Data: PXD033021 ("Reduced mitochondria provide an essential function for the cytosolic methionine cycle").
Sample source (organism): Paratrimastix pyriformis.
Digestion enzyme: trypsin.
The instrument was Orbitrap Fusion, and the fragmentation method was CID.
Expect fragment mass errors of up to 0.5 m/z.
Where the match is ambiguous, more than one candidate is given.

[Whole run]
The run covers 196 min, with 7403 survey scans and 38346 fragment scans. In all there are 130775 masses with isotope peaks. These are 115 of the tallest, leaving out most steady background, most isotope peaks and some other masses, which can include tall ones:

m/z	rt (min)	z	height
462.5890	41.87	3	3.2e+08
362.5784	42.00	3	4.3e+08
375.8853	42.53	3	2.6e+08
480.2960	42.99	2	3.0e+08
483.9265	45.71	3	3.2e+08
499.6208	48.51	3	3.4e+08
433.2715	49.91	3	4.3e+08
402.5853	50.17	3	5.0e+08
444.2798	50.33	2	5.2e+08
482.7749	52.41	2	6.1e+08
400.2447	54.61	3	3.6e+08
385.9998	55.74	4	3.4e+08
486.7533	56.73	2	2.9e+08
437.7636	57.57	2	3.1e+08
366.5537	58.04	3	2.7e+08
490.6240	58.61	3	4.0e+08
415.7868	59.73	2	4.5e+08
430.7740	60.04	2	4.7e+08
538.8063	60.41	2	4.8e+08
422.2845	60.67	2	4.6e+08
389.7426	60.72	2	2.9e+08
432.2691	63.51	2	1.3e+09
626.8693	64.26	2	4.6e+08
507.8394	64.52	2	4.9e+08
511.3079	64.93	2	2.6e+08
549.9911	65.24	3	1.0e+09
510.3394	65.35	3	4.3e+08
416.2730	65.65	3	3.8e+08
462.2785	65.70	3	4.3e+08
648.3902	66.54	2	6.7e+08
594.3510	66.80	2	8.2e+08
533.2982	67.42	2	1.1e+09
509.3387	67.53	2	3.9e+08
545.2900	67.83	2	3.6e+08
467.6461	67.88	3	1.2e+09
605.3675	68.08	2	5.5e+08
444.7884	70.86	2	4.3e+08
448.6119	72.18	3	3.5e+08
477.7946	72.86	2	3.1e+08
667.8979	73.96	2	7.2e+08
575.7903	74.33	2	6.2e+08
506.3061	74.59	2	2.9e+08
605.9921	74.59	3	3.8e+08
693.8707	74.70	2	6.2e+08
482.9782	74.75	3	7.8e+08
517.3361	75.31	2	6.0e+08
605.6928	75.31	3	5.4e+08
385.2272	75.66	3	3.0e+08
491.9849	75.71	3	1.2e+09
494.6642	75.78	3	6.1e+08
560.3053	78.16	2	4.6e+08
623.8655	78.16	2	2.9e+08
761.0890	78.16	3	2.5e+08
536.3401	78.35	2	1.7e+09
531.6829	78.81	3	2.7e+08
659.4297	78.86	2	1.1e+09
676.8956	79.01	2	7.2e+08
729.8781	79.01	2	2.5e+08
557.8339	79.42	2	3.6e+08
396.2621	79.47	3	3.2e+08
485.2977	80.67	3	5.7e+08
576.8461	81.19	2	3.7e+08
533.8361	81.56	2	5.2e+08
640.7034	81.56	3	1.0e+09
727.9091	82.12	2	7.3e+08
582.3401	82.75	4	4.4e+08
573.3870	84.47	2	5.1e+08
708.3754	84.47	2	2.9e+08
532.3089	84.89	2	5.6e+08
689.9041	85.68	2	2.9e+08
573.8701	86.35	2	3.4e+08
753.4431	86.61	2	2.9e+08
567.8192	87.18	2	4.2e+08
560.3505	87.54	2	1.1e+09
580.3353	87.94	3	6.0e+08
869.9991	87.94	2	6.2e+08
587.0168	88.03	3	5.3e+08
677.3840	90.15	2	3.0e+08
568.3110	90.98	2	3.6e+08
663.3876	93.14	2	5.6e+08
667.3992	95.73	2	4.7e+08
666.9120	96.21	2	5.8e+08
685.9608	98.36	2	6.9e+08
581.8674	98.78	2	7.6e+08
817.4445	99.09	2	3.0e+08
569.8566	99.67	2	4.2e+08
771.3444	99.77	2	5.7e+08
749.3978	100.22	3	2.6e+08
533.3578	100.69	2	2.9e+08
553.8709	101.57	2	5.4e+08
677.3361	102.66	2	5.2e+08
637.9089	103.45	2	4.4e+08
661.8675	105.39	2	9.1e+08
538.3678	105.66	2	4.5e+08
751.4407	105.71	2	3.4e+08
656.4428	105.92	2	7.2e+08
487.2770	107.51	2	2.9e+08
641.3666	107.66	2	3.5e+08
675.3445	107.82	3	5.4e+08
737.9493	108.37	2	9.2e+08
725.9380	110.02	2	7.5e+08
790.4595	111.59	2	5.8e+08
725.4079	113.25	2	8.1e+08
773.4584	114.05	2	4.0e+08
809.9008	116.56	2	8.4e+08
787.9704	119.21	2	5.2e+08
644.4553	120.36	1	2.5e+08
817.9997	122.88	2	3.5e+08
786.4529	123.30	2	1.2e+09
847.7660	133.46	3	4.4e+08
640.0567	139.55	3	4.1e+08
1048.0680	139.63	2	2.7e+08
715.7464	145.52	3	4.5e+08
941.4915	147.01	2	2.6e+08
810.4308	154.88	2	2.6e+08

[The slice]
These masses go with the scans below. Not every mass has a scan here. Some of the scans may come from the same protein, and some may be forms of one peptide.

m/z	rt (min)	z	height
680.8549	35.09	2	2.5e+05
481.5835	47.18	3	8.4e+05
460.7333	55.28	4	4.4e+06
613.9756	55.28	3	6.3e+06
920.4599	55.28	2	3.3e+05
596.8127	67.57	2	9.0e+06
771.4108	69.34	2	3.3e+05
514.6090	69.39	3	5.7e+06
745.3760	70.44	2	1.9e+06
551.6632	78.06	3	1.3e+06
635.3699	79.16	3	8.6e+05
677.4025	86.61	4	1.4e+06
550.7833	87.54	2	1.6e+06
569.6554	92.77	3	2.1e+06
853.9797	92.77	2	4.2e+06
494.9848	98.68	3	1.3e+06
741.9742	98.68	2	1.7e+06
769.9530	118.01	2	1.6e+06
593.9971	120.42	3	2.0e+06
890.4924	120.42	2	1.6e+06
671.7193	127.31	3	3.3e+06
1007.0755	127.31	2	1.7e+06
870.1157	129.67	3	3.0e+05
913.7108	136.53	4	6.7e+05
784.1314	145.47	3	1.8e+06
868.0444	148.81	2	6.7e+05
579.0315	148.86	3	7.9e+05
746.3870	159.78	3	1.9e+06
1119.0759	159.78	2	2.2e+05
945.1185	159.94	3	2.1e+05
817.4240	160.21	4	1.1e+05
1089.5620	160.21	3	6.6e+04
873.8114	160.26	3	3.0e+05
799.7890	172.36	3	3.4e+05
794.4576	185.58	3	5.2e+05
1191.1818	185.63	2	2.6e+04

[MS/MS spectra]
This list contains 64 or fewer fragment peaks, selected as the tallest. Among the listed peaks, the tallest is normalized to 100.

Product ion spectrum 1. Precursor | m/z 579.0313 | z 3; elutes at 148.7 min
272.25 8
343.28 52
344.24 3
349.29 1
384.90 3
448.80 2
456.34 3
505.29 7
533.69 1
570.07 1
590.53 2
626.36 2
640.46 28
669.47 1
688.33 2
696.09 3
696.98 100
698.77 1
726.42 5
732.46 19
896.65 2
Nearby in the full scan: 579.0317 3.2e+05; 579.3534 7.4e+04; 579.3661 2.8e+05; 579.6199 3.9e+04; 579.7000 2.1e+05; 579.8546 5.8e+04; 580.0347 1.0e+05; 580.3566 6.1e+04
Match: [TMT6plex]-VLLAAAQLGNVLAPR - high, 99%
Explained peaks: y2 (272.25); y3 (343.28); b6++ (384.90); y4 (456.34); b8++ (505.29); b4 (626.36); b11++ (640.46); y6 (669.47); b12++ (696.98); y7 (726.42); b13++ (732.46); b7 (896.65)

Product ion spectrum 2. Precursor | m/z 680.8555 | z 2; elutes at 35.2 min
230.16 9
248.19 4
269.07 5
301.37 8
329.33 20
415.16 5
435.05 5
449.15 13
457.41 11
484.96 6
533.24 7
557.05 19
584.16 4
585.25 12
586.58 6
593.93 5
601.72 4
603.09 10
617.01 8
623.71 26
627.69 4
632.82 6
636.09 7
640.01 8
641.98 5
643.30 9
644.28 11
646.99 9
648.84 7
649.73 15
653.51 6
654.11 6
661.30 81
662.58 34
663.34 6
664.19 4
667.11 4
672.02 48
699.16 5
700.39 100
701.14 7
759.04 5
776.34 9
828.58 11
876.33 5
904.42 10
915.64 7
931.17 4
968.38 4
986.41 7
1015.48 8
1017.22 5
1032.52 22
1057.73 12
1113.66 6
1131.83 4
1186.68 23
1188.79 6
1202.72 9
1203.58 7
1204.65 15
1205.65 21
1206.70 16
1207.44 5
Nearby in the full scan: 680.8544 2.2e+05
Match: [TMT6plex]-VQQDQSAAER - high, 99%
Explained peaks: a1 (301.37); b1 (329.33); b2 (457.41); y5 (533.24); b3 (585.25); y6-H2O (643.30); y6-NH3 (644.28); y6 (661.30); p-H2O++ (672.02); b4 (700.39); y7 (776.34); b5 (828.58); y8 (904.42); b6 (915.64); b7 (986.41); y9-NH3 (1015.48); y9 (1032.52); b8 (1057.73); b9 (1186.68)

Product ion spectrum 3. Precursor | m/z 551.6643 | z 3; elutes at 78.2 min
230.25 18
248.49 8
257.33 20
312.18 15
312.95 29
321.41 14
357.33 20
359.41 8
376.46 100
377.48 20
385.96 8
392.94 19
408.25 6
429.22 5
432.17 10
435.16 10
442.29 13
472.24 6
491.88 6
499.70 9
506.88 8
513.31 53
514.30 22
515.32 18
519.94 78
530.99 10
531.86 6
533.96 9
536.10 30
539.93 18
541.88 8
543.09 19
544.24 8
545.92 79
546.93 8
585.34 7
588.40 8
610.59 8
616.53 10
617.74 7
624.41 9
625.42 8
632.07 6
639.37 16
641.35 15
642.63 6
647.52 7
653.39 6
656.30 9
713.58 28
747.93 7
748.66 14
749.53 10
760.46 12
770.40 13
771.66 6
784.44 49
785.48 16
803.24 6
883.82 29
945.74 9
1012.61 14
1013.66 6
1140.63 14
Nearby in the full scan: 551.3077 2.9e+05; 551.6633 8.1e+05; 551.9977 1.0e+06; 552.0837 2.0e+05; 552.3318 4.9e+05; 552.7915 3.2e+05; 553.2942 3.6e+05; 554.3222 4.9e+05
Match: [TMT6plex]-ELLAGAVEQHK[TMT6plex] - high, 99%
Explained peaks: y2++ (257.33); y3++ (321.41); b5++ (357.33); y1 (376.46); y1 isotope (377.48); y4++ (385.96); b6++ (392.94); y5++ (435.16); b7++ (442.29); b2 (472.24); y7++ (499.70); b8++ (506.88); y2 (513.31); y2 isotope (514.30); p-H2O+++ (545.92); b3 (585.34); y3-NH3 (624.41); y3 (641.35); b4 (656.30); b5 (713.58); y4 (770.40); b6 (784.44); b6 isotope (785.48); b8 (1012.61); b8 isotope (1013.66); b9 (1140.63)

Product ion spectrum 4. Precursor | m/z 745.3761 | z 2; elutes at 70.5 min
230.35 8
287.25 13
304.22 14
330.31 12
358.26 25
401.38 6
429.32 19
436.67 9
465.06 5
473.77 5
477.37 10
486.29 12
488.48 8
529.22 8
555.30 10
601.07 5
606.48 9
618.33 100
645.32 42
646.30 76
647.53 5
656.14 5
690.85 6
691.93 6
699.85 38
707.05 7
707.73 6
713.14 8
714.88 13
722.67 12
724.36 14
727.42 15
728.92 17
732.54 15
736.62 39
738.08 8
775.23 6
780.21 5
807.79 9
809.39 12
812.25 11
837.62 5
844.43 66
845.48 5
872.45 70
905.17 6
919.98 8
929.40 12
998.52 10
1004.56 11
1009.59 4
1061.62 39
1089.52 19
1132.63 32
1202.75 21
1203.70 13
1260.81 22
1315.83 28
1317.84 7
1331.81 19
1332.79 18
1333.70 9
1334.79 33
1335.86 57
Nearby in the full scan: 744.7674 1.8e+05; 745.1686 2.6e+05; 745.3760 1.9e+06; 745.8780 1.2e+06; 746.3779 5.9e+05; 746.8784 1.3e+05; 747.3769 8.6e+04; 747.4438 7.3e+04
Match: [TMT6plex]-GAAGC[Carbamidomethyl]PEGC[Carbamidomethyl]LLR - high, 99%
Explained peaks: b1 (287.25); a2 (330.31); b2 (358.26); b3 (429.32); b4 (486.29); y5 (618.33); b5 (646.30); p-H2O++ (736.62); y7 (844.43); y7 isotope (845.48); b7 (872.45); b8 (929.40); y8 (1004.56); y9 (1061.62); b9 (1089.52); y10 (1132.63); b10 (1202.75); b11 (1315.83)

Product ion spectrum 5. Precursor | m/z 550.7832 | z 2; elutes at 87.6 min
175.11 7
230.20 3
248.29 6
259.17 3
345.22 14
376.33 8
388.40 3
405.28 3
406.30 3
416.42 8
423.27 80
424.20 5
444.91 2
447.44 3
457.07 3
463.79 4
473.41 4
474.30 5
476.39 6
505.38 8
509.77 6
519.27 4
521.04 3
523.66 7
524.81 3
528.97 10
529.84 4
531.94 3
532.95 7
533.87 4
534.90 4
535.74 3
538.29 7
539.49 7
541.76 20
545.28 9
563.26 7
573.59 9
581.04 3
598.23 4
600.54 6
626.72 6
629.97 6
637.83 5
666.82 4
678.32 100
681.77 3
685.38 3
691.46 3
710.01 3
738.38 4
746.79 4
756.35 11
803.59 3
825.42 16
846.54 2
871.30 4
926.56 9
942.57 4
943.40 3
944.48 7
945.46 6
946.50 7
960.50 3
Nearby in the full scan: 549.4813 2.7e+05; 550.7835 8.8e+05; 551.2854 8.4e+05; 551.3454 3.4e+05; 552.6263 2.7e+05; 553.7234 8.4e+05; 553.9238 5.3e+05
Match: [TMT6plex]-DAFDFTR - high, 99%
Explained peaks: y1 (175.11); y2-NH3 (259.17); b1 (345.22); y3-H2O (405.28); y3-NH3 (406.30); y3 (423.27); y3 isotope (424.20); y4 (538.29); p-H2O++ (541.76); b3-H2O (545.28); b3 (563.26); b4 (678.32); y5 (685.38); y6-H2O (738.38); y6 (756.35); b5 (825.42); b6 (926.56)

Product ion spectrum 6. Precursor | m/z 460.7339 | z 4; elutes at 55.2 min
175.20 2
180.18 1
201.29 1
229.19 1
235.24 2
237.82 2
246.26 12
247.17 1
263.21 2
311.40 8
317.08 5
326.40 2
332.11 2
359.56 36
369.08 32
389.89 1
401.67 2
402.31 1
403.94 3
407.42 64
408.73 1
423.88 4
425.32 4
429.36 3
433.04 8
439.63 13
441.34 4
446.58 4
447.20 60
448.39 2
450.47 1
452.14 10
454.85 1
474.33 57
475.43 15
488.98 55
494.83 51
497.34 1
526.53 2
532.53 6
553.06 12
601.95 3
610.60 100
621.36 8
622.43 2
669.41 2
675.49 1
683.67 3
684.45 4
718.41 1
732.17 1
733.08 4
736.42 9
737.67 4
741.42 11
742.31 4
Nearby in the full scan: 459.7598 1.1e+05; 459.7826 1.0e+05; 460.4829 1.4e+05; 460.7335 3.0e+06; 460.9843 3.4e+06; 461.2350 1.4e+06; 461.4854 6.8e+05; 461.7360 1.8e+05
Match: [TMT6plex]-AC[Carbamidomethyl]AHHAVQDFDLAR - high, 99%
Explained peaks: y1 (175.20); y2 (246.26); y5++ (311.40); b8+++ or y6++ (369.08); b5++ (403.94); b9+++ (407.42); b6++ (439.63); y4 (474.33); y4 isotope (475.43); b7++ (488.98); b11+++ (494.83); b8++ (553.06); b9++ (610.60); y5 (621.36); y5 isotope (622.43); b4 (669.41); y6 (736.42); b11++ (741.42)

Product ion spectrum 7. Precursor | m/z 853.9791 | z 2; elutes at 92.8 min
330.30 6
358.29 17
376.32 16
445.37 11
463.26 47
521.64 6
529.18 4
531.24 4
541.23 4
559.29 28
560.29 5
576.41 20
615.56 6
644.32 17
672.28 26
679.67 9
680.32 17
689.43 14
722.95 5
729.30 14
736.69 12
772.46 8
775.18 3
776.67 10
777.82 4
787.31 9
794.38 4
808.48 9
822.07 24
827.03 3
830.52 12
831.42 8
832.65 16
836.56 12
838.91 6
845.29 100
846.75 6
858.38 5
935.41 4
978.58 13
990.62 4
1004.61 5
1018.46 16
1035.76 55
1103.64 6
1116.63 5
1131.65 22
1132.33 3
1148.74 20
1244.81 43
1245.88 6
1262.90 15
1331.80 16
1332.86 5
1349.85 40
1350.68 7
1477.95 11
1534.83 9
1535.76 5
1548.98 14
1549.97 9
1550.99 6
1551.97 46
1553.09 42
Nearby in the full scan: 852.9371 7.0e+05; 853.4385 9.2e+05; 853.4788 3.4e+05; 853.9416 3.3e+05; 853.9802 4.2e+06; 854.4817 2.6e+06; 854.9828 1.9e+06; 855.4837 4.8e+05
Match: [TMT6plex]-QSNLGEC[Carbamidomethyl]LISK[TMT6plex] - high, 99%
Explained peaks: a1 (330.30); b1 (358.29); y1 (376.32); b2 (445.37); y2 (463.26); a3 (531.24); b3-H2O (541.23); b3 (559.29); b3 isotope (560.29); y3 (576.41); a4 (644.32); b4 (672.28); y4 (689.43); b5 (729.30); a6 (830.52); y5-NH3 (832.65); p-H2O++ (845.29); b6 (858.38); y6 (978.58); a7 (990.62); b7 (1018.46); y7 (1035.76); a8 (1103.64); b8 (1131.65); y8 (1148.74); b9 (1244.81); b9 isotope (1245.88); y9 (1262.90); b10 (1331.80); y10 (1349.85); y10 isotope (1350.68)

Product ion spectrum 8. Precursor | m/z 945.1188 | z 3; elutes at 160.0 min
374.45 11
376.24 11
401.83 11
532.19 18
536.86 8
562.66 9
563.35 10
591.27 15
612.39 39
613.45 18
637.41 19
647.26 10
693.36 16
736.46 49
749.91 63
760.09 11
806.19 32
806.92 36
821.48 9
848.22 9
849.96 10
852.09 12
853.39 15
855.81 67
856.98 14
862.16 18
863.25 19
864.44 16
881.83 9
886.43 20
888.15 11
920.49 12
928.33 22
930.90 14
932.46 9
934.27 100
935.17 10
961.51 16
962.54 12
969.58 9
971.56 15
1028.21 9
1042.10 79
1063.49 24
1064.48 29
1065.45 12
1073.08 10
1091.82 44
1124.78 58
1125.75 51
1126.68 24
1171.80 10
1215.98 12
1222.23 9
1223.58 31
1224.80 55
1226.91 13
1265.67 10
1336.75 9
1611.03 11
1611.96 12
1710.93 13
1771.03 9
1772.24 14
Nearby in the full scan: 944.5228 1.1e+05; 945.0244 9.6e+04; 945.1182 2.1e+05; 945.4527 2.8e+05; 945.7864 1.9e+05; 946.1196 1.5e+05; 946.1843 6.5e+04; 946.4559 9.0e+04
Match: [TMT6plex]-FVDPSSVYPEFIC[Carbamidomethyl]PIC[Carbamidomethyl]QC[Carbamidomethyl]VMR - high, 99%
Explained peaks: a3 (563.35); b3 (591.27); y9++ (612.39); y5 (693.36); b12++ (806.19); y12++ (806.92); y6 (853.39); y13++ (855.81); b13++ (886.43); b14++ (934.27); b7 (961.51); b7 isotope (962.54); y8 (1063.49); y17-H2O++ (1064.48); b8 (1124.78); b8 isotope (1125.75); y9 (1223.58); y10 (1336.75); b13 (1771.03)

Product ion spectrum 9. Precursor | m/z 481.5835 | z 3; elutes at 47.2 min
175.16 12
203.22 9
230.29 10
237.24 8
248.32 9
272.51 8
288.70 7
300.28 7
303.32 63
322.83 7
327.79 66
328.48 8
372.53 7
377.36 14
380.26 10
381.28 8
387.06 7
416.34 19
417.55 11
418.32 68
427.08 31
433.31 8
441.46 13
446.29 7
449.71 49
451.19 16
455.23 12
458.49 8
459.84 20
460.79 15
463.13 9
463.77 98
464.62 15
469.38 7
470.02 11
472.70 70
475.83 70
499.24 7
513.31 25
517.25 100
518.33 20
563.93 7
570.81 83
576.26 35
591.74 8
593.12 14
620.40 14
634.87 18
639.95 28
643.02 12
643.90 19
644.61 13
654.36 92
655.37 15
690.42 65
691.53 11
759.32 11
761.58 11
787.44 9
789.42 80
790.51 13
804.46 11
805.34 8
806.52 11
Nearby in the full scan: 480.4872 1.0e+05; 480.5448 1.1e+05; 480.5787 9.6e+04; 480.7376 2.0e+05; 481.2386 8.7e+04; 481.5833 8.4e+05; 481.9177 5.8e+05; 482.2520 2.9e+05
Match: [TMT6plex]-SVC[Carbamidomethyl]NVHVDAGR - high, 99%
Explained peaks: y1 (175.16); y3 (303.32); y6++ (327.79); y7++ (377.36); b2 (416.34); y4 (418.32); b6++ (463.77); p-H2O+++ (475.83); y5-H2O (499.24); b7++ (513.31); y5 (517.25); y5 isotope (518.33); y10++ (563.93); b8++ (570.81); b3 (576.26); b10++ (634.87); y6 (654.36); y6 isotope (655.37); b4 (690.42); b4 isotope (691.53); b5 (789.42); b5 isotope (790.51)

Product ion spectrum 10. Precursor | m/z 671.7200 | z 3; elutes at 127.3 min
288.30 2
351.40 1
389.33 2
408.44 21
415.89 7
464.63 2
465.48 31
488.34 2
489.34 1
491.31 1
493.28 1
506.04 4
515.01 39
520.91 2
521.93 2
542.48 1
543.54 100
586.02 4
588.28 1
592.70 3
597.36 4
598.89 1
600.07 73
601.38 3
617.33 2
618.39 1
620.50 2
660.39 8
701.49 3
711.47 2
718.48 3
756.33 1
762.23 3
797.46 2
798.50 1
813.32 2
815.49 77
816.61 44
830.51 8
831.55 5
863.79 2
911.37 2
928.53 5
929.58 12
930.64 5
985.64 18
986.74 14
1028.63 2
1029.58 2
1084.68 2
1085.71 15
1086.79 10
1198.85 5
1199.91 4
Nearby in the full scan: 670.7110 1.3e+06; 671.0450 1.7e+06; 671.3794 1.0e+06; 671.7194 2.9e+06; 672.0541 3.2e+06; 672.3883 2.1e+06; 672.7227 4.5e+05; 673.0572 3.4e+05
Match: [TMT6plex]-EQTIEVVGIPTEVTLR - high, 99%
Explained peaks: y3 (389.33); y7++ (408.44); y4 (488.34); b7++ (515.01); b8++ (543.54); y11++ (592.70); b9++ (600.07); y5 (617.33); y5 isotope (618.39); y6 (718.48); y7 (815.49); y7 isotope (816.61); b5 (830.51); b5 isotope (831.55); b14++ (863.79); y8 (928.53); b6 (929.58); b6 isotope (930.64); y9 (985.64); y9 isotope (986.74); b7 (1028.63); y10 (1084.68); b8 (1085.71); b8 isotope (1086.79); b9 (1198.85); b9 isotope (1199.91)

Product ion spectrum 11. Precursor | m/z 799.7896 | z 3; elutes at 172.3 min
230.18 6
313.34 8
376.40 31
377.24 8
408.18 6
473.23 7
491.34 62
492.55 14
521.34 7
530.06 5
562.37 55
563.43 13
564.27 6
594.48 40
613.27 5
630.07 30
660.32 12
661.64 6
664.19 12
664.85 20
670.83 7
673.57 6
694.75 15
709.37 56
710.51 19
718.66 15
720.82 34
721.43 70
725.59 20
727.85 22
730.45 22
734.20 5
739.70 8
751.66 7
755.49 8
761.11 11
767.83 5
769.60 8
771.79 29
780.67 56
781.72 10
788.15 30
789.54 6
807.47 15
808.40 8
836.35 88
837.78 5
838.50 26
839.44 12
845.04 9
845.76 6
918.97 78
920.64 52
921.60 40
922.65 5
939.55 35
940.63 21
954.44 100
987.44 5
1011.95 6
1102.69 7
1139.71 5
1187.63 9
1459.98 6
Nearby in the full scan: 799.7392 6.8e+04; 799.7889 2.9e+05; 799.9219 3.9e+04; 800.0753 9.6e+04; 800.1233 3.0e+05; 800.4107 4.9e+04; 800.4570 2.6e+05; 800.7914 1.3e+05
Match: [TMT6plex]-AM[Oxidation]LVFLPGIASITEFADK[TMT6plex] - high, 99%
Explained peaks: y1 (376.40); y1 isotope (377.24); y2 (491.34); y3 (562.37); y3 isotope (563.43); b9++ (594.48); b10++ (630.07); b4 (660.32); b11++ (673.57); y4 (709.37); y4 isotope (710.51); y12++ (739.70); b13++ (780.67); b5-H2O (789.54); b5 (807.47); b5 isotope (808.40); b14-H2O++ (836.35); y5 (838.50); y5 isotope (839.44); b14++ (845.04); y15++ or b15++ (918.97); b6 (920.64); y6 (939.55); y6 isotope (940.63); b16++ (954.44); y8 (1139.71); b9 (1187.63)

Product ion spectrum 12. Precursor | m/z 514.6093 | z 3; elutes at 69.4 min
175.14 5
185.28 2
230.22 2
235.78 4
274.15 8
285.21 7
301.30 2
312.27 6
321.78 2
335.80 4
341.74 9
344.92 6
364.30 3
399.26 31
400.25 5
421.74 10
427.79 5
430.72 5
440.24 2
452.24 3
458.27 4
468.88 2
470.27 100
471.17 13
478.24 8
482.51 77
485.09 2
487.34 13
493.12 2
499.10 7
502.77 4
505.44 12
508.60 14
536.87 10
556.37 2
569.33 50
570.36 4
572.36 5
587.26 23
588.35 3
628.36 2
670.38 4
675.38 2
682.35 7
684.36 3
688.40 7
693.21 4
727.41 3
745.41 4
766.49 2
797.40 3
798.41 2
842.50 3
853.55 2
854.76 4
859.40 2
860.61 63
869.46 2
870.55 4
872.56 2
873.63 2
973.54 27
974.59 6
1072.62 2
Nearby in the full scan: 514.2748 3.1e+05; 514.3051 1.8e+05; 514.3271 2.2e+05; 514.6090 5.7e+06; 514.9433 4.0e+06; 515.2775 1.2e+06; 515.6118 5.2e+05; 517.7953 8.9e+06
Match: [TMT6plex]-DLETGDLVASHR - high, 99%
Explained peaks: y1 (175.14); y4++ (235.78); y2 (312.27); y6++ (341.74); y3 (399.26); y3 isotope (400.25); b6-H2O++ (421.74); y8++ (427.79); b6++ (430.72); y4-H2O (452.24); b2 (458.27); y4 (470.27); y4 isotope (471.17); y9++ or b7-H2O++ (478.24); b7++ (487.34); p-H2O+++ (508.60); b8++ (536.87); y5 (569.33); y5 isotope (570.36); b9++ (572.36); b3 (587.26); b3 isotope (588.35); b4-H2O (670.38); b11-H2O++ (675.38); y6 (682.35); b11++ (684.36); b4 (688.40); b5-H2O (727.41); b5 (745.41); y7 (797.40); b6 (860.61); b7 (973.54); b7 isotope (974.59); b8 (1072.62)

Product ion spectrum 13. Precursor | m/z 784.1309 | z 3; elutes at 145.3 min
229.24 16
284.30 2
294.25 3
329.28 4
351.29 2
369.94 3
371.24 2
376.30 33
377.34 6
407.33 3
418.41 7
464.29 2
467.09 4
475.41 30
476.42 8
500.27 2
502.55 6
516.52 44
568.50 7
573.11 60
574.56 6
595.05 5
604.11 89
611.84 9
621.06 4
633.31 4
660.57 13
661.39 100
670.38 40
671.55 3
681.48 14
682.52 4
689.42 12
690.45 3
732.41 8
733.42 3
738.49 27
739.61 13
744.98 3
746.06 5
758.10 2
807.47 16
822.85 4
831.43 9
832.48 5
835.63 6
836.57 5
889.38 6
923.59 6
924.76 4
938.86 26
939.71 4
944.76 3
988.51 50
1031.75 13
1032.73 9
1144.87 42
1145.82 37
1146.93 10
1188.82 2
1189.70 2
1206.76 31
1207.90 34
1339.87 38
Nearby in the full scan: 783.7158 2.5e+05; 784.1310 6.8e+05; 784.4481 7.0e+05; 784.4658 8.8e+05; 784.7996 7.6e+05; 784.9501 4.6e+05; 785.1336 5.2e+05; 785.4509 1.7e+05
Match: [TMT6plex]-VPAALGPPVIPGESFDVVK[TMT6plex] - high, 99%
Explained peaks: b1 (329.28); y1 (376.30); y1 isotope (377.34); y2 (475.41); y2 isotope (476.42); b9++ (516.52); b4 (568.50); b10++ (573.11); y3 (574.56); y9++ (604.11); y10++ (660.57); b5 (681.48); b5 isotope (682.52); y4 (689.42); y4 isotope (690.45); b6 (738.49); b6 isotope (739.61); b14++ (758.10); b15++ (831.43); y6 (923.59); y6 isotope (924.76); b17++ (938.86); b18++ (988.51); b9 (1031.75); b9 isotope (1032.73); b10 (1144.87); b10 isotope (1145.82); y9-NH3 (1189.70); y9 (1206.76)

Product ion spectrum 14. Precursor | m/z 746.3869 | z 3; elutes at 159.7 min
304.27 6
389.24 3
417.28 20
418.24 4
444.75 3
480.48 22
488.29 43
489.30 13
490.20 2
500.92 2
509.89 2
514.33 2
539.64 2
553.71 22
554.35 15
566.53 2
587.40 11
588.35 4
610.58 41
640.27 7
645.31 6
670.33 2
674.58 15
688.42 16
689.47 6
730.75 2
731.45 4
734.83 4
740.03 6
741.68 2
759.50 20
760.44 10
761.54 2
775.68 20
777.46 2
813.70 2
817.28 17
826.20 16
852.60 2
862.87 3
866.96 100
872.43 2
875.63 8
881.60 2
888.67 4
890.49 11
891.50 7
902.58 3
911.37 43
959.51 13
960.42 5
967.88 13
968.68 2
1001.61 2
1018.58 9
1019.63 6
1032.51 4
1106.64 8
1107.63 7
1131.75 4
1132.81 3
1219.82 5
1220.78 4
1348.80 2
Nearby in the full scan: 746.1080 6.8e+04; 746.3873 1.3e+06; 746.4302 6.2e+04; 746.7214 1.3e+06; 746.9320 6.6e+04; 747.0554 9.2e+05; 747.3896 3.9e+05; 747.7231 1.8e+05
Match: [TMT6plex]-SGDGVDQAFLQMATVALER - high, 99%
Explained peaks: y2 (304.27); y3 (417.28); y3 isotope (418.24); b8++ (480.48); y4 (488.29); b9++ (553.71); y10++ (566.53); y5 (587.40); y5 isotope (588.35); b10++ (610.58); b5 (645.31); b11++ (674.58); y6 (688.42); y6 isotope (689.47); y7 (759.50); b13++ (775.68); b14++ (826.20); y8-H2O (872.43); y8 (890.49); y8 isotope (891.50); b16++ (911.37); b8 (959.51); b8 isotope (960.42); b17++ (967.88); y9 (1018.58); y9 isotope (1019.63); b9 (1106.64); b9 isotope (1107.63); y10 (1131.75); y10 isotope (1132.81)

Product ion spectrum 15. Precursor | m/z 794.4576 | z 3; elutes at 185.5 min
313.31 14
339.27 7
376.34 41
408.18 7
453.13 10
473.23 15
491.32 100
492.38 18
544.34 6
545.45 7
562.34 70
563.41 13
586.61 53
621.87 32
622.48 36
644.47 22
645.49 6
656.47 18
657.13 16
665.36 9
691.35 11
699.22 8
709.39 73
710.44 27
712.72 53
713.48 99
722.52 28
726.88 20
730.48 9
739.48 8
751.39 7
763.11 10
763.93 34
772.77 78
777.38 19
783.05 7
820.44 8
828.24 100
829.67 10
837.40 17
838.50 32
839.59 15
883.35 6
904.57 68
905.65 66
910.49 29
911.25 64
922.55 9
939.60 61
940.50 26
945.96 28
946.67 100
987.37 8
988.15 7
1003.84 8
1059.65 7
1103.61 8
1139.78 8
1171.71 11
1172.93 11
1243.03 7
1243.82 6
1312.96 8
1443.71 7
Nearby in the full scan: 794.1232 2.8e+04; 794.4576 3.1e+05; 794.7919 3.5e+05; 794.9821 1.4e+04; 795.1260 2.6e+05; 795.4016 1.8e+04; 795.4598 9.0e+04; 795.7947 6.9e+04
Compared with scan 11, the neutral mass is about 16.00 Da lighter. The peaks in common include scan 11's y1, y2, y3, y4, y5, y6, y8 and y12++. Moved by the same mass, divided by the ion's charge: that scan's b4 to 644.47, b6 to 904.57, b9 to 1171.71, b9++ to 586.61, b10++ to 621.87.
Match: [TMT6plex]-AMLVFLPGIASITEFADK[TMT6plex] - high, 99%
Explained peaks: y1 (376.34); y2-H2O (473.23); y2 (491.32); y2 isotope (492.38); y3-H2O (544.34); b3 (545.45); y3 (562.34); y3 isotope (563.41); b9++ (586.61); b10++ (621.87); b4 (644.47); b4 isotope (645.49); b11-H2O++ (656.47); b11++ (665.36); y11++ or y4-H2O (691.35); y4 (709.39); y4 isotope (710.44); y12-H2O++ (730.48); y12++ (739.48); b13++ (772.77); y5-H2O (820.44); b14-H2O++ (828.24); b14++ (837.40); y5 (838.50); y5 isotope (839.59); b6 (904.57); b15++ or y15-NH3++ (910.49); y6-NH3 (922.55); y6 (939.60); y6 isotope (940.50); b16++ (945.96); b17++ (1003.84); y8 (1139.78); b9 (1171.71)

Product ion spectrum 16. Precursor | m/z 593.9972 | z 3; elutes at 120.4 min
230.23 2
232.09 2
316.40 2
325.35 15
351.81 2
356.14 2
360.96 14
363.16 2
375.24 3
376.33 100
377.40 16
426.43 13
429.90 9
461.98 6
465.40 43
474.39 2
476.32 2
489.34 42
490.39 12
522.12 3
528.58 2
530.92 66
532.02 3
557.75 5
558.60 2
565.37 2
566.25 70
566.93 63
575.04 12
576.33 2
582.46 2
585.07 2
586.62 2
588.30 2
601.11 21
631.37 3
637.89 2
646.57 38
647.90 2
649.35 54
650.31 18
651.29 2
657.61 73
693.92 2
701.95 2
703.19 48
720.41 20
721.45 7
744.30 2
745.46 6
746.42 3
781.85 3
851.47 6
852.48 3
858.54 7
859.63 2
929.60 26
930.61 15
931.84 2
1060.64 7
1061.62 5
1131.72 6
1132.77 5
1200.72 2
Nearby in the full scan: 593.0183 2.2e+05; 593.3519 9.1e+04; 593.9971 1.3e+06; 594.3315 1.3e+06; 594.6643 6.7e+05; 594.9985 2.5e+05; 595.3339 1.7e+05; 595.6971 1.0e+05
Match: [TMT6plex]-AIDTDLAMAC[Carbamidomethyl]LK[TMT6plex] - high, 99%
Explained peaks: y3++ (325.35); y4++ (360.96); y1 (376.33); y1 isotope (377.40); y5++ (426.43); b6++ (429.90); y6++ (461.98); b7++ (465.40); y2 (489.34); y2 isotope (490.39); b8++ (530.92); b9++ (566.25); y3-H2O (631.37); b10++ (646.57); y3 (649.35); y3 isotope (650.31); b11-H2O++ (693.92); b11++ (703.19); y4 (720.41); y4 isotope (721.45); b5 (745.46); b5 isotope (746.42); y5 (851.47); y5 isotope (852.48); b6 (858.54); b6 isotope (859.63); b7 (929.60); b7 isotope (930.61); b8 (1060.64); b8 isotope (1061.62); b9 (1131.72); b9 isotope (1132.77)

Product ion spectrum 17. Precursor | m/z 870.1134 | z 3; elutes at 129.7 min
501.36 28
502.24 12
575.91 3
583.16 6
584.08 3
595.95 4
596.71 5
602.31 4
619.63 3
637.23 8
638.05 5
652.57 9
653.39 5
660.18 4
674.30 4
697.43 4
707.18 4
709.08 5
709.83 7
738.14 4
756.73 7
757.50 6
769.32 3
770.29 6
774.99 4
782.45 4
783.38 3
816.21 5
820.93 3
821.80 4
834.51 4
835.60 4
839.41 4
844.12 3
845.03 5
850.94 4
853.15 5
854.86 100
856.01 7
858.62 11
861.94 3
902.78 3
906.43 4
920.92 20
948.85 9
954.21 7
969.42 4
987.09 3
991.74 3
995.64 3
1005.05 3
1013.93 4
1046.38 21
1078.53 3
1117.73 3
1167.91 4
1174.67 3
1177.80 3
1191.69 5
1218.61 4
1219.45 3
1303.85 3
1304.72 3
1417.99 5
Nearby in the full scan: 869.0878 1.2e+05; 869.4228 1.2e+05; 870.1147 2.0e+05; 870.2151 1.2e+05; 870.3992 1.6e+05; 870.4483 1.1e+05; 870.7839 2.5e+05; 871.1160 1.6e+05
Match: [TMT6plex]-GTELGGEIGFIIGGTNC[Carbamidomethyl]TTPQTR - fairly high, 90%
Explained peaks: y4 (501.36); y4 isotope (502.24); y5 (602.31); b11++ (652.57); y13++ (709.83); y20++ (1046.38); y9 (1078.53); b11 (1303.85); b11 isotope (1304.72)

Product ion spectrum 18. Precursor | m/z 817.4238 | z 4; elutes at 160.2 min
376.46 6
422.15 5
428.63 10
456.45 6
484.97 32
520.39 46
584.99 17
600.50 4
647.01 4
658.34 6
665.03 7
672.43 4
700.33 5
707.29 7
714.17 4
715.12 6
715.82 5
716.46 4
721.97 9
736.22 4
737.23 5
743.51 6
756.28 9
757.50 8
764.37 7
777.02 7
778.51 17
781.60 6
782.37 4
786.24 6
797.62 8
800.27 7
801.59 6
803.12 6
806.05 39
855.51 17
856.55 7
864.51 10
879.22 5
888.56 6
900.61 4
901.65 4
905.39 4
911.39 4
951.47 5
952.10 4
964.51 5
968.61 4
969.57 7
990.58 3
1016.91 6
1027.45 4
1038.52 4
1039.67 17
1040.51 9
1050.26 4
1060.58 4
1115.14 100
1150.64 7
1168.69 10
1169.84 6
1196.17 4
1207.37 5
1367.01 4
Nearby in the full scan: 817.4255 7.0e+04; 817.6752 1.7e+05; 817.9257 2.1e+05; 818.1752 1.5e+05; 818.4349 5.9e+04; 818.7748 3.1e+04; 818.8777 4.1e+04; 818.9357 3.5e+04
Match: [TMT6plex]-LGEAVGVLAPVMPALGAYC[Carbamidomethyl]PC[Carbamidomethyl]PVGPGGSAGGR - fairly high, 90%
Explained peaks: b8++ (484.97); b9++ (520.39); y13++ (584.99); b4 (600.50); y8 (658.34); b7 (855.51); b7 isotope (856.55); b17++ (888.56); y11 (911.39); b8 (968.61); b9 (1039.67); b9 isotope (1040.51); b19++ (1050.26); y13 (1168.69); y13 isotope (1169.84)

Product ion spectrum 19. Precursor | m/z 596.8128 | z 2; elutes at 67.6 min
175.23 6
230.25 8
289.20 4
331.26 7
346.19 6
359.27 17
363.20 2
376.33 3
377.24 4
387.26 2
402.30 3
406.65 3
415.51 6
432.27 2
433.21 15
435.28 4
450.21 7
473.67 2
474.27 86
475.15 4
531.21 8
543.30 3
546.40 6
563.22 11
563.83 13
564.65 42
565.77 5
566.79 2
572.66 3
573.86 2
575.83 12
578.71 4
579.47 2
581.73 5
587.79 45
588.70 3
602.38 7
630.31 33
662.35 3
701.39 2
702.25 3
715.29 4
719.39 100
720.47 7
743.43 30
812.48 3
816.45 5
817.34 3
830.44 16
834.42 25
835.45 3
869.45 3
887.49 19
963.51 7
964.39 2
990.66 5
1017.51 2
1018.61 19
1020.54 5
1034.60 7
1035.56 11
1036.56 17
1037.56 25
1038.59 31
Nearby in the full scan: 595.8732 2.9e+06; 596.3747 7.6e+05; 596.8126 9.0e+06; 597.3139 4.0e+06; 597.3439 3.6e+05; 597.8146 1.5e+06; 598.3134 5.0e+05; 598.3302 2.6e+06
Match: [TMT6plex]-EDGVISGMR - high, 99%
Explained peaks: y1 (175.23); y2-NH3 (289.20); a1 (331.26); y3-NH3 (346.19); b1 (359.27); y3 (363.20); y4-H2O (432.27); y4-NH3 (433.21); y4 (450.21); b2 (474.27); b2 isotope (475.15); b3 (531.21); y5 (563.22); p-H2O++ (587.79); a4 (602.38); b4 (630.31); y6 (662.35); y7-H2O (701.39); y7 (719.39); y7 isotope (720.47); b5 (743.43); b6-H2O (812.48); y8-H2O (816.45); b6 (830.44); y8 (834.42); y8 isotope (835.45); b7-H2O (869.45); b7 (887.49); b8 (1018.61)

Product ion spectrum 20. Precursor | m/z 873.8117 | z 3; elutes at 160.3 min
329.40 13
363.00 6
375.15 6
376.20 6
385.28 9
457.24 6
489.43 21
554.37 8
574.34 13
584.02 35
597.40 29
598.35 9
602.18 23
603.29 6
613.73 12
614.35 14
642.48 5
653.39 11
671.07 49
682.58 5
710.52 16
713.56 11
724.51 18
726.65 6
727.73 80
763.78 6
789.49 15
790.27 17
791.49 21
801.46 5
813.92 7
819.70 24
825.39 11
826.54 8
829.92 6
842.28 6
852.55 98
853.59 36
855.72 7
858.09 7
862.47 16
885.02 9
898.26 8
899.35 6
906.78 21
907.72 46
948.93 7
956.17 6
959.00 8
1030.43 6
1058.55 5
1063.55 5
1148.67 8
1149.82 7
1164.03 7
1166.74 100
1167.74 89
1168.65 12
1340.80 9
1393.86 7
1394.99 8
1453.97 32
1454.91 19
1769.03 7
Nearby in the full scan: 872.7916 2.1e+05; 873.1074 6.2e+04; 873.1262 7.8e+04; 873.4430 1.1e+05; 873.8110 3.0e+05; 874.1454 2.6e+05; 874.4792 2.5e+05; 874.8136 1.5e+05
Match: [TMT6plex]-VPGAVAQPGGYGGIPMLDLPDPLR - high, 99%
Explained peaks: b1 (329.40); y3 (385.28); b4 (554.37); y10++ (584.02); y5 (597.40); y5 isotope (598.35); b12++ (642.48); b5 (653.39); b13++ (671.07); y6 (710.52); b6 (724.51); b14++ (727.73); y7 (825.39); b7 (852.55); b7 isotope (853.59); b17++ (898.26); b10 (1063.55); y10-H2O (1148.67); y10 (1166.74); y10 isotope (1167.74); b13 (1340.80); y13 (1393.86); b14 (1453.97); b14 isotope (1454.91)

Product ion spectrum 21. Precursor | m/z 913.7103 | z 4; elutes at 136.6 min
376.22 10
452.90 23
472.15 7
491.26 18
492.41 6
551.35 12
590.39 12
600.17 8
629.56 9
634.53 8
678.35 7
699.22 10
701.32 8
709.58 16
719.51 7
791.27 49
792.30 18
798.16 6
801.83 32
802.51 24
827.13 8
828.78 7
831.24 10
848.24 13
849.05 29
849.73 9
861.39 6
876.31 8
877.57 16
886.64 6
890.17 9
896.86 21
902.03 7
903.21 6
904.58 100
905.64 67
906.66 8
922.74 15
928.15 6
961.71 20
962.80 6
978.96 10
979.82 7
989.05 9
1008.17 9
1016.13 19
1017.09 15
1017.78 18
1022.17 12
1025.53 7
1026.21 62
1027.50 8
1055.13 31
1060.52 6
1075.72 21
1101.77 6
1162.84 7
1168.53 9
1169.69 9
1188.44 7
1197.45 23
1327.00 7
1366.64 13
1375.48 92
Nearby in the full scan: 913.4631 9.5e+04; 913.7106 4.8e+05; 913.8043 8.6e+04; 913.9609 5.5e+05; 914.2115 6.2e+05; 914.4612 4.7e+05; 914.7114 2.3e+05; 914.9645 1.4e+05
Match: [TMT6plex]-NFSVNIPC[Carbamidomethyl]VDQVQLLDYC[Carbamidomethyl]GVHSGTEVDK[TMT6plex] - high, 99%
Explained peaks: y1 (376.22); b6++ (452.90); y2 or b2 (491.26); y8++ (551.35); y3 (590.39); y10++ (629.56); y4-H2O (701.32); y11++ (709.58); y4 (719.51); b5 (791.27); b5 isotope (792.30); y19+++ (798.16); b12++ (801.83); y20+++ (831.24); y6 (877.57); b6 (904.58); b6 isotope (905.64); b14++ (922.74); y15++ (961.71); b15++ (978.96); b16-H2O++ (1027.50); y8 (1101.77); b10 (1375.48)

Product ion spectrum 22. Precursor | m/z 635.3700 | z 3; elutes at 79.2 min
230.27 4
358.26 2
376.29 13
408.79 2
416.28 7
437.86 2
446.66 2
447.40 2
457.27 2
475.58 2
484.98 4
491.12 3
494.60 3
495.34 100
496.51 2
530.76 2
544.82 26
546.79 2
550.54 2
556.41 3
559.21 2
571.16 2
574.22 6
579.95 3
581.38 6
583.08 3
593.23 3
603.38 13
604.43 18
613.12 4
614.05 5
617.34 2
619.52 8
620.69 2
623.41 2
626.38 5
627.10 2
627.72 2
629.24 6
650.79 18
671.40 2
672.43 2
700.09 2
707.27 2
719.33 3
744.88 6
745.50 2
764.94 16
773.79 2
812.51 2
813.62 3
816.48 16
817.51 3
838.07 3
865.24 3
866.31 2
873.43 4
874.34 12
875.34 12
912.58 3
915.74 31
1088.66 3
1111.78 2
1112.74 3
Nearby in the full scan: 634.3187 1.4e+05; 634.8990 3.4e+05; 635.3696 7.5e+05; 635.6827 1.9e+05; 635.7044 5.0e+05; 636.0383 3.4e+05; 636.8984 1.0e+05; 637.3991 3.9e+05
Match: [TMT6plex]-ADK[TMT6plex]TDVPDIDK[TMT6plex] - high, 99%
Explained peaks: y1-H2O (358.26); y1 (376.29); b2 (416.28); b5++ (495.34); b6++ (544.82); y3 (604.43); b8++ (650.79); y9++ (744.88); b10++ (764.94); y5 (816.48); y5 isotope (817.51); y6 (915.74); b6 (1088.66)

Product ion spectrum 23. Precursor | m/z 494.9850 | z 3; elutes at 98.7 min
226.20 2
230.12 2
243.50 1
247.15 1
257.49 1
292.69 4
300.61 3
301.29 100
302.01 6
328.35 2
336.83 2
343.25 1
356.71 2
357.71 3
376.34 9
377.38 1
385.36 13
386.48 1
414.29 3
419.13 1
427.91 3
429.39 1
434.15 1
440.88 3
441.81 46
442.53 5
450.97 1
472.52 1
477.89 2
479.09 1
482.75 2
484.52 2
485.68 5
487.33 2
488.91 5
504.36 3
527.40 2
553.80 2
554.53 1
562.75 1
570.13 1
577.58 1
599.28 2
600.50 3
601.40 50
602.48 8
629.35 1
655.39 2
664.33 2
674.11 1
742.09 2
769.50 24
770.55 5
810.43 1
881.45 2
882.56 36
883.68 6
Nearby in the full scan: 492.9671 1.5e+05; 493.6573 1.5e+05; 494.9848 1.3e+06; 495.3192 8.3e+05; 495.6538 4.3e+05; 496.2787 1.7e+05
Match: [TMT6plex]-LALQGGLPQK[TMT6plex] - high, 99%
Explained peaks: y3++ (301.29); b5++ (356.71); y1 (376.34); y1 isotope (377.38); b6++ (385.36); b2 (414.29); b7++ (441.81); y2 (504.36); y3 (601.40); y3 isotope (602.48); b4 (655.39); b6 (769.50); b6 isotope (770.55); b7 (882.56); b7 isotope (883.68)

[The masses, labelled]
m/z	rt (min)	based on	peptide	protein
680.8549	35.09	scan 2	[TMT6plex]-VQQDQSAAER	peptidylprolyl isomerase (A0ABQ8UNC5)
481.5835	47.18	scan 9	[TMT6plex]-SVC[Carbamidomethyl]NVHVDAGR	F-box domain-containing protein (A0ABQ8UM63)
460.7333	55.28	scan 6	[TMT6plex]-AC[Carbamidomethyl]AHHAVQDFDLAR	peptidylprolyl isomerase (A0ABQ8UNC5)
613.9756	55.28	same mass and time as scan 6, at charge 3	[TMT6plex]-AC[Carbamidomethyl]AHHAVQDFDLAR	peptidylprolyl isomerase (A0ABQ8UNC5)
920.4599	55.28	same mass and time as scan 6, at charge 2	[TMT6plex]-AC[Carbamidomethyl]AHHAVQDFDLAR	peptidylprolyl isomerase (A0ABQ8UNC5)
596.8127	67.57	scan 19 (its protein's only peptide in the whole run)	[TMT6plex]-EDGVISGMR	2'-phosphotransferase (A0ABQ8V0V5) (rests on one peptide)
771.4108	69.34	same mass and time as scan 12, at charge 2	[TMT6plex]-DLETGDLVASHR	F-box domain-containing protein (A0ABQ8UM63)
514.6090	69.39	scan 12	[TMT6plex]-DLETGDLVASHR	F-box domain-containing protein (A0ABQ8UM63)
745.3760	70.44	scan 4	[TMT6plex]-GAAGC[Carbamidomethyl]PEGC[Carbamidomethyl]LLR	3'-5' exonuclease domain-containing protein (A0ABQ8UNW7)
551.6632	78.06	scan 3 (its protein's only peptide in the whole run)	[TMT6plex]-ELLAGAVEQHK[TMT6plex]	Uncharacterized protein (A0ABQ8UCI9) (rests on one peptide)
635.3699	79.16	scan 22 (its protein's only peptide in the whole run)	[TMT6plex]-ADK[TMT6plex]TDVPDIDK[TMT6plex]	Autophagy-related protein (A0ABQ8U571) (rests on one peptide)
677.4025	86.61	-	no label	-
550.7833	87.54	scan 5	[TMT6plex]-DAFDFTR	GTP cyclohydrolase II (A0ABQ8USU8)
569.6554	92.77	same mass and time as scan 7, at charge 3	[TMT6plex]-QSNLGEC[Carbamidomethyl]LISK[TMT6plex]	ATP-dependent RNA helicase TDRD9 (A0ABQ8U524)
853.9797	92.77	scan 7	[TMT6plex]-QSNLGEC[Carbamidomethyl]LISK[TMT6plex]	ATP-dependent RNA helicase TDRD9 (A0ABQ8U524)
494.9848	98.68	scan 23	[TMT6plex]-LALQGGLPQK[TMT6plex]	3'-5' exonuclease domain-containing protein (A0ABQ8UNW7)
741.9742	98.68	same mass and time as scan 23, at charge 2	[TMT6plex]-LALQGGLPQK[TMT6plex]	3'-5' exonuclease domain-containing protein (A0ABQ8UNW7)
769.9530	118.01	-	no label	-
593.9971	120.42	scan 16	[TMT6plex]-AIDTDLAMAC[Carbamidomethyl]LK[TMT6plex]	ATP-dependent RNA helicase TDRD9 (A0ABQ8U524)
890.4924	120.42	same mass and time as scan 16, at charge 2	[TMT6plex]-AIDTDLAMAC[Carbamidomethyl]LK[TMT6plex]	ATP-dependent RNA helicase TDRD9 (A0ABQ8U524)
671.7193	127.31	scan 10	[TMT6plex]-EQTIEVVGIPTEVTLR	ATP-dependent RNA helicase TDRD9 (A0ABQ8U524)
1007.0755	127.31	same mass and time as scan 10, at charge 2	[TMT6plex]-EQTIEVVGIPTEVTLR	ATP-dependent RNA helicase TDRD9 (A0ABQ8U524)
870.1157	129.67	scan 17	[TMT6plex]-GTELGGEIGFIIGGTNC[Carbamidomethyl]TTPQTR	ATP-dependent RNA helicase TDRD9 (A0ABQ8U524)
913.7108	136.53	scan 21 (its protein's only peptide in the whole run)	[TMT6plex]-NFSVNIPC[Carbamidomethyl]VDQVQLLDYC[Carbamidomethyl]GVHSGTEVDK[TMT6plex]	Flavin reductase (A0ABQ8UP58) (rests on one peptide)
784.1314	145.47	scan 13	[TMT6plex]-VPAALGPPVIPGESFDVVK[TMT6plex]	Tyrosine-protein kinase ephrin type A/B receptor-like domain-containing protein (A0ABQ8UWG1)
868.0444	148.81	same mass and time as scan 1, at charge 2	[TMT6plex]-VLLAAAQLGNVLAPR	ATP-dependent RNA helicase TDRD9 (A0ABQ8U524)
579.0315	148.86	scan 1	[TMT6plex]-VLLAAAQLGNVLAPR	ATP-dependent RNA helicase TDRD9 (A0ABQ8U524)
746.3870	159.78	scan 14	[TMT6plex]-SGDGVDQAFLQMATVALER	Ras-related protein Rab-7A (A0ABQ8UVA7)
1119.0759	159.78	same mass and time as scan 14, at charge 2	[TMT6plex]-SGDGVDQAFLQMATVALER	Ras-related protein Rab-7A (A0ABQ8UVA7)
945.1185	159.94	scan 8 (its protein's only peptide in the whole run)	[TMT6plex]-FVDPSSVYPEFIC[Carbamidomethyl]PIC[Carbamidomethyl]QC[Carbamidomethyl]VMR	TNF-receptor-associated factor 1 (A0ABQ8UMT6) (rests on one peptide)
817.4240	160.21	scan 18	[TMT6plex]-LGEAVGVLAPVMPALGAYC[Carbamidomethyl]PC[Carbamidomethyl]PVGPGGSAGGR	3'-5' exonuclease domain-containing protein (A0ABQ8UNW7)
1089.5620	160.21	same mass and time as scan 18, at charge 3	[TMT6plex]-LGEAVGVLAPVMPALGAYC[Carbamidomethyl]PC[Carbamidomethyl]PVGPGGSAGGR	3'-5' exonuclease domain-containing protein (A0ABQ8UNW7)
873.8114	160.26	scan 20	[TMT6plex]-VPGAVAQPGGYGGIPMLDLPDPLR	GTP cyclohydrolase II (A0ABQ8USU8)
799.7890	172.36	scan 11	[TMT6plex]-AM[Oxidation]LVFLPGIASITEFADK[TMT6plex]	ATP-dependent RNA helicase TDRD9 (A0ABQ8U524)
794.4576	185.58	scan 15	[TMT6plex]-AMLVFLPGIASITEFADK[TMT6plex]	ATP-dependent RNA helicase TDRD9 (A0ABQ8U524)
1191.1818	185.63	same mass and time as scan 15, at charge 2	[TMT6plex]-AMLVFLPGIASITEFADK[TMT6plex]	ATP-dependent RNA helicase TDRD9 (A0ABQ8U524)

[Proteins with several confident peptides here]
- Scans 1, 7, 10, 11, 15, 16 and 17: 6 peptides of ATP-dependent RNA helicase TDRD9 (PAPYR_10848, A0ABQ8U524). These scans cover residues 219-241, 275-286, 391-408, 575-585, 910-924 and 943-958 of its 1284 residues.
- Scans 2 and 6: 2 peptides of peptidylprolyl isomerase (PAPYR_3706, A0ABQ8UNC5). These scans cover residues 246-259 and 282-291 of its 385 residues.
- Scans 4, 18 and 23: 3 peptides of 3'-5' exonuclease domain-containing protein (PAPYR_2681, A0ABQ8UNW7). These scans cover residues 755-786, 2249-2258 and 2271-2282 of its 2541 residues.
- Scans 5 and 20: 2 peptides of GTP cyclohydrolase II (PAPYR_2624, A0ABQ8USU8). These scans cover residues 62-68 and 178-201 of its 212 residues.
- Scans 9 and 12: 2 peptides of F-box domain-containing protein (PAPYR_4263, A0ABQ8UM63). These scans cover residues 448-459 and 546-556 of its 631 residues.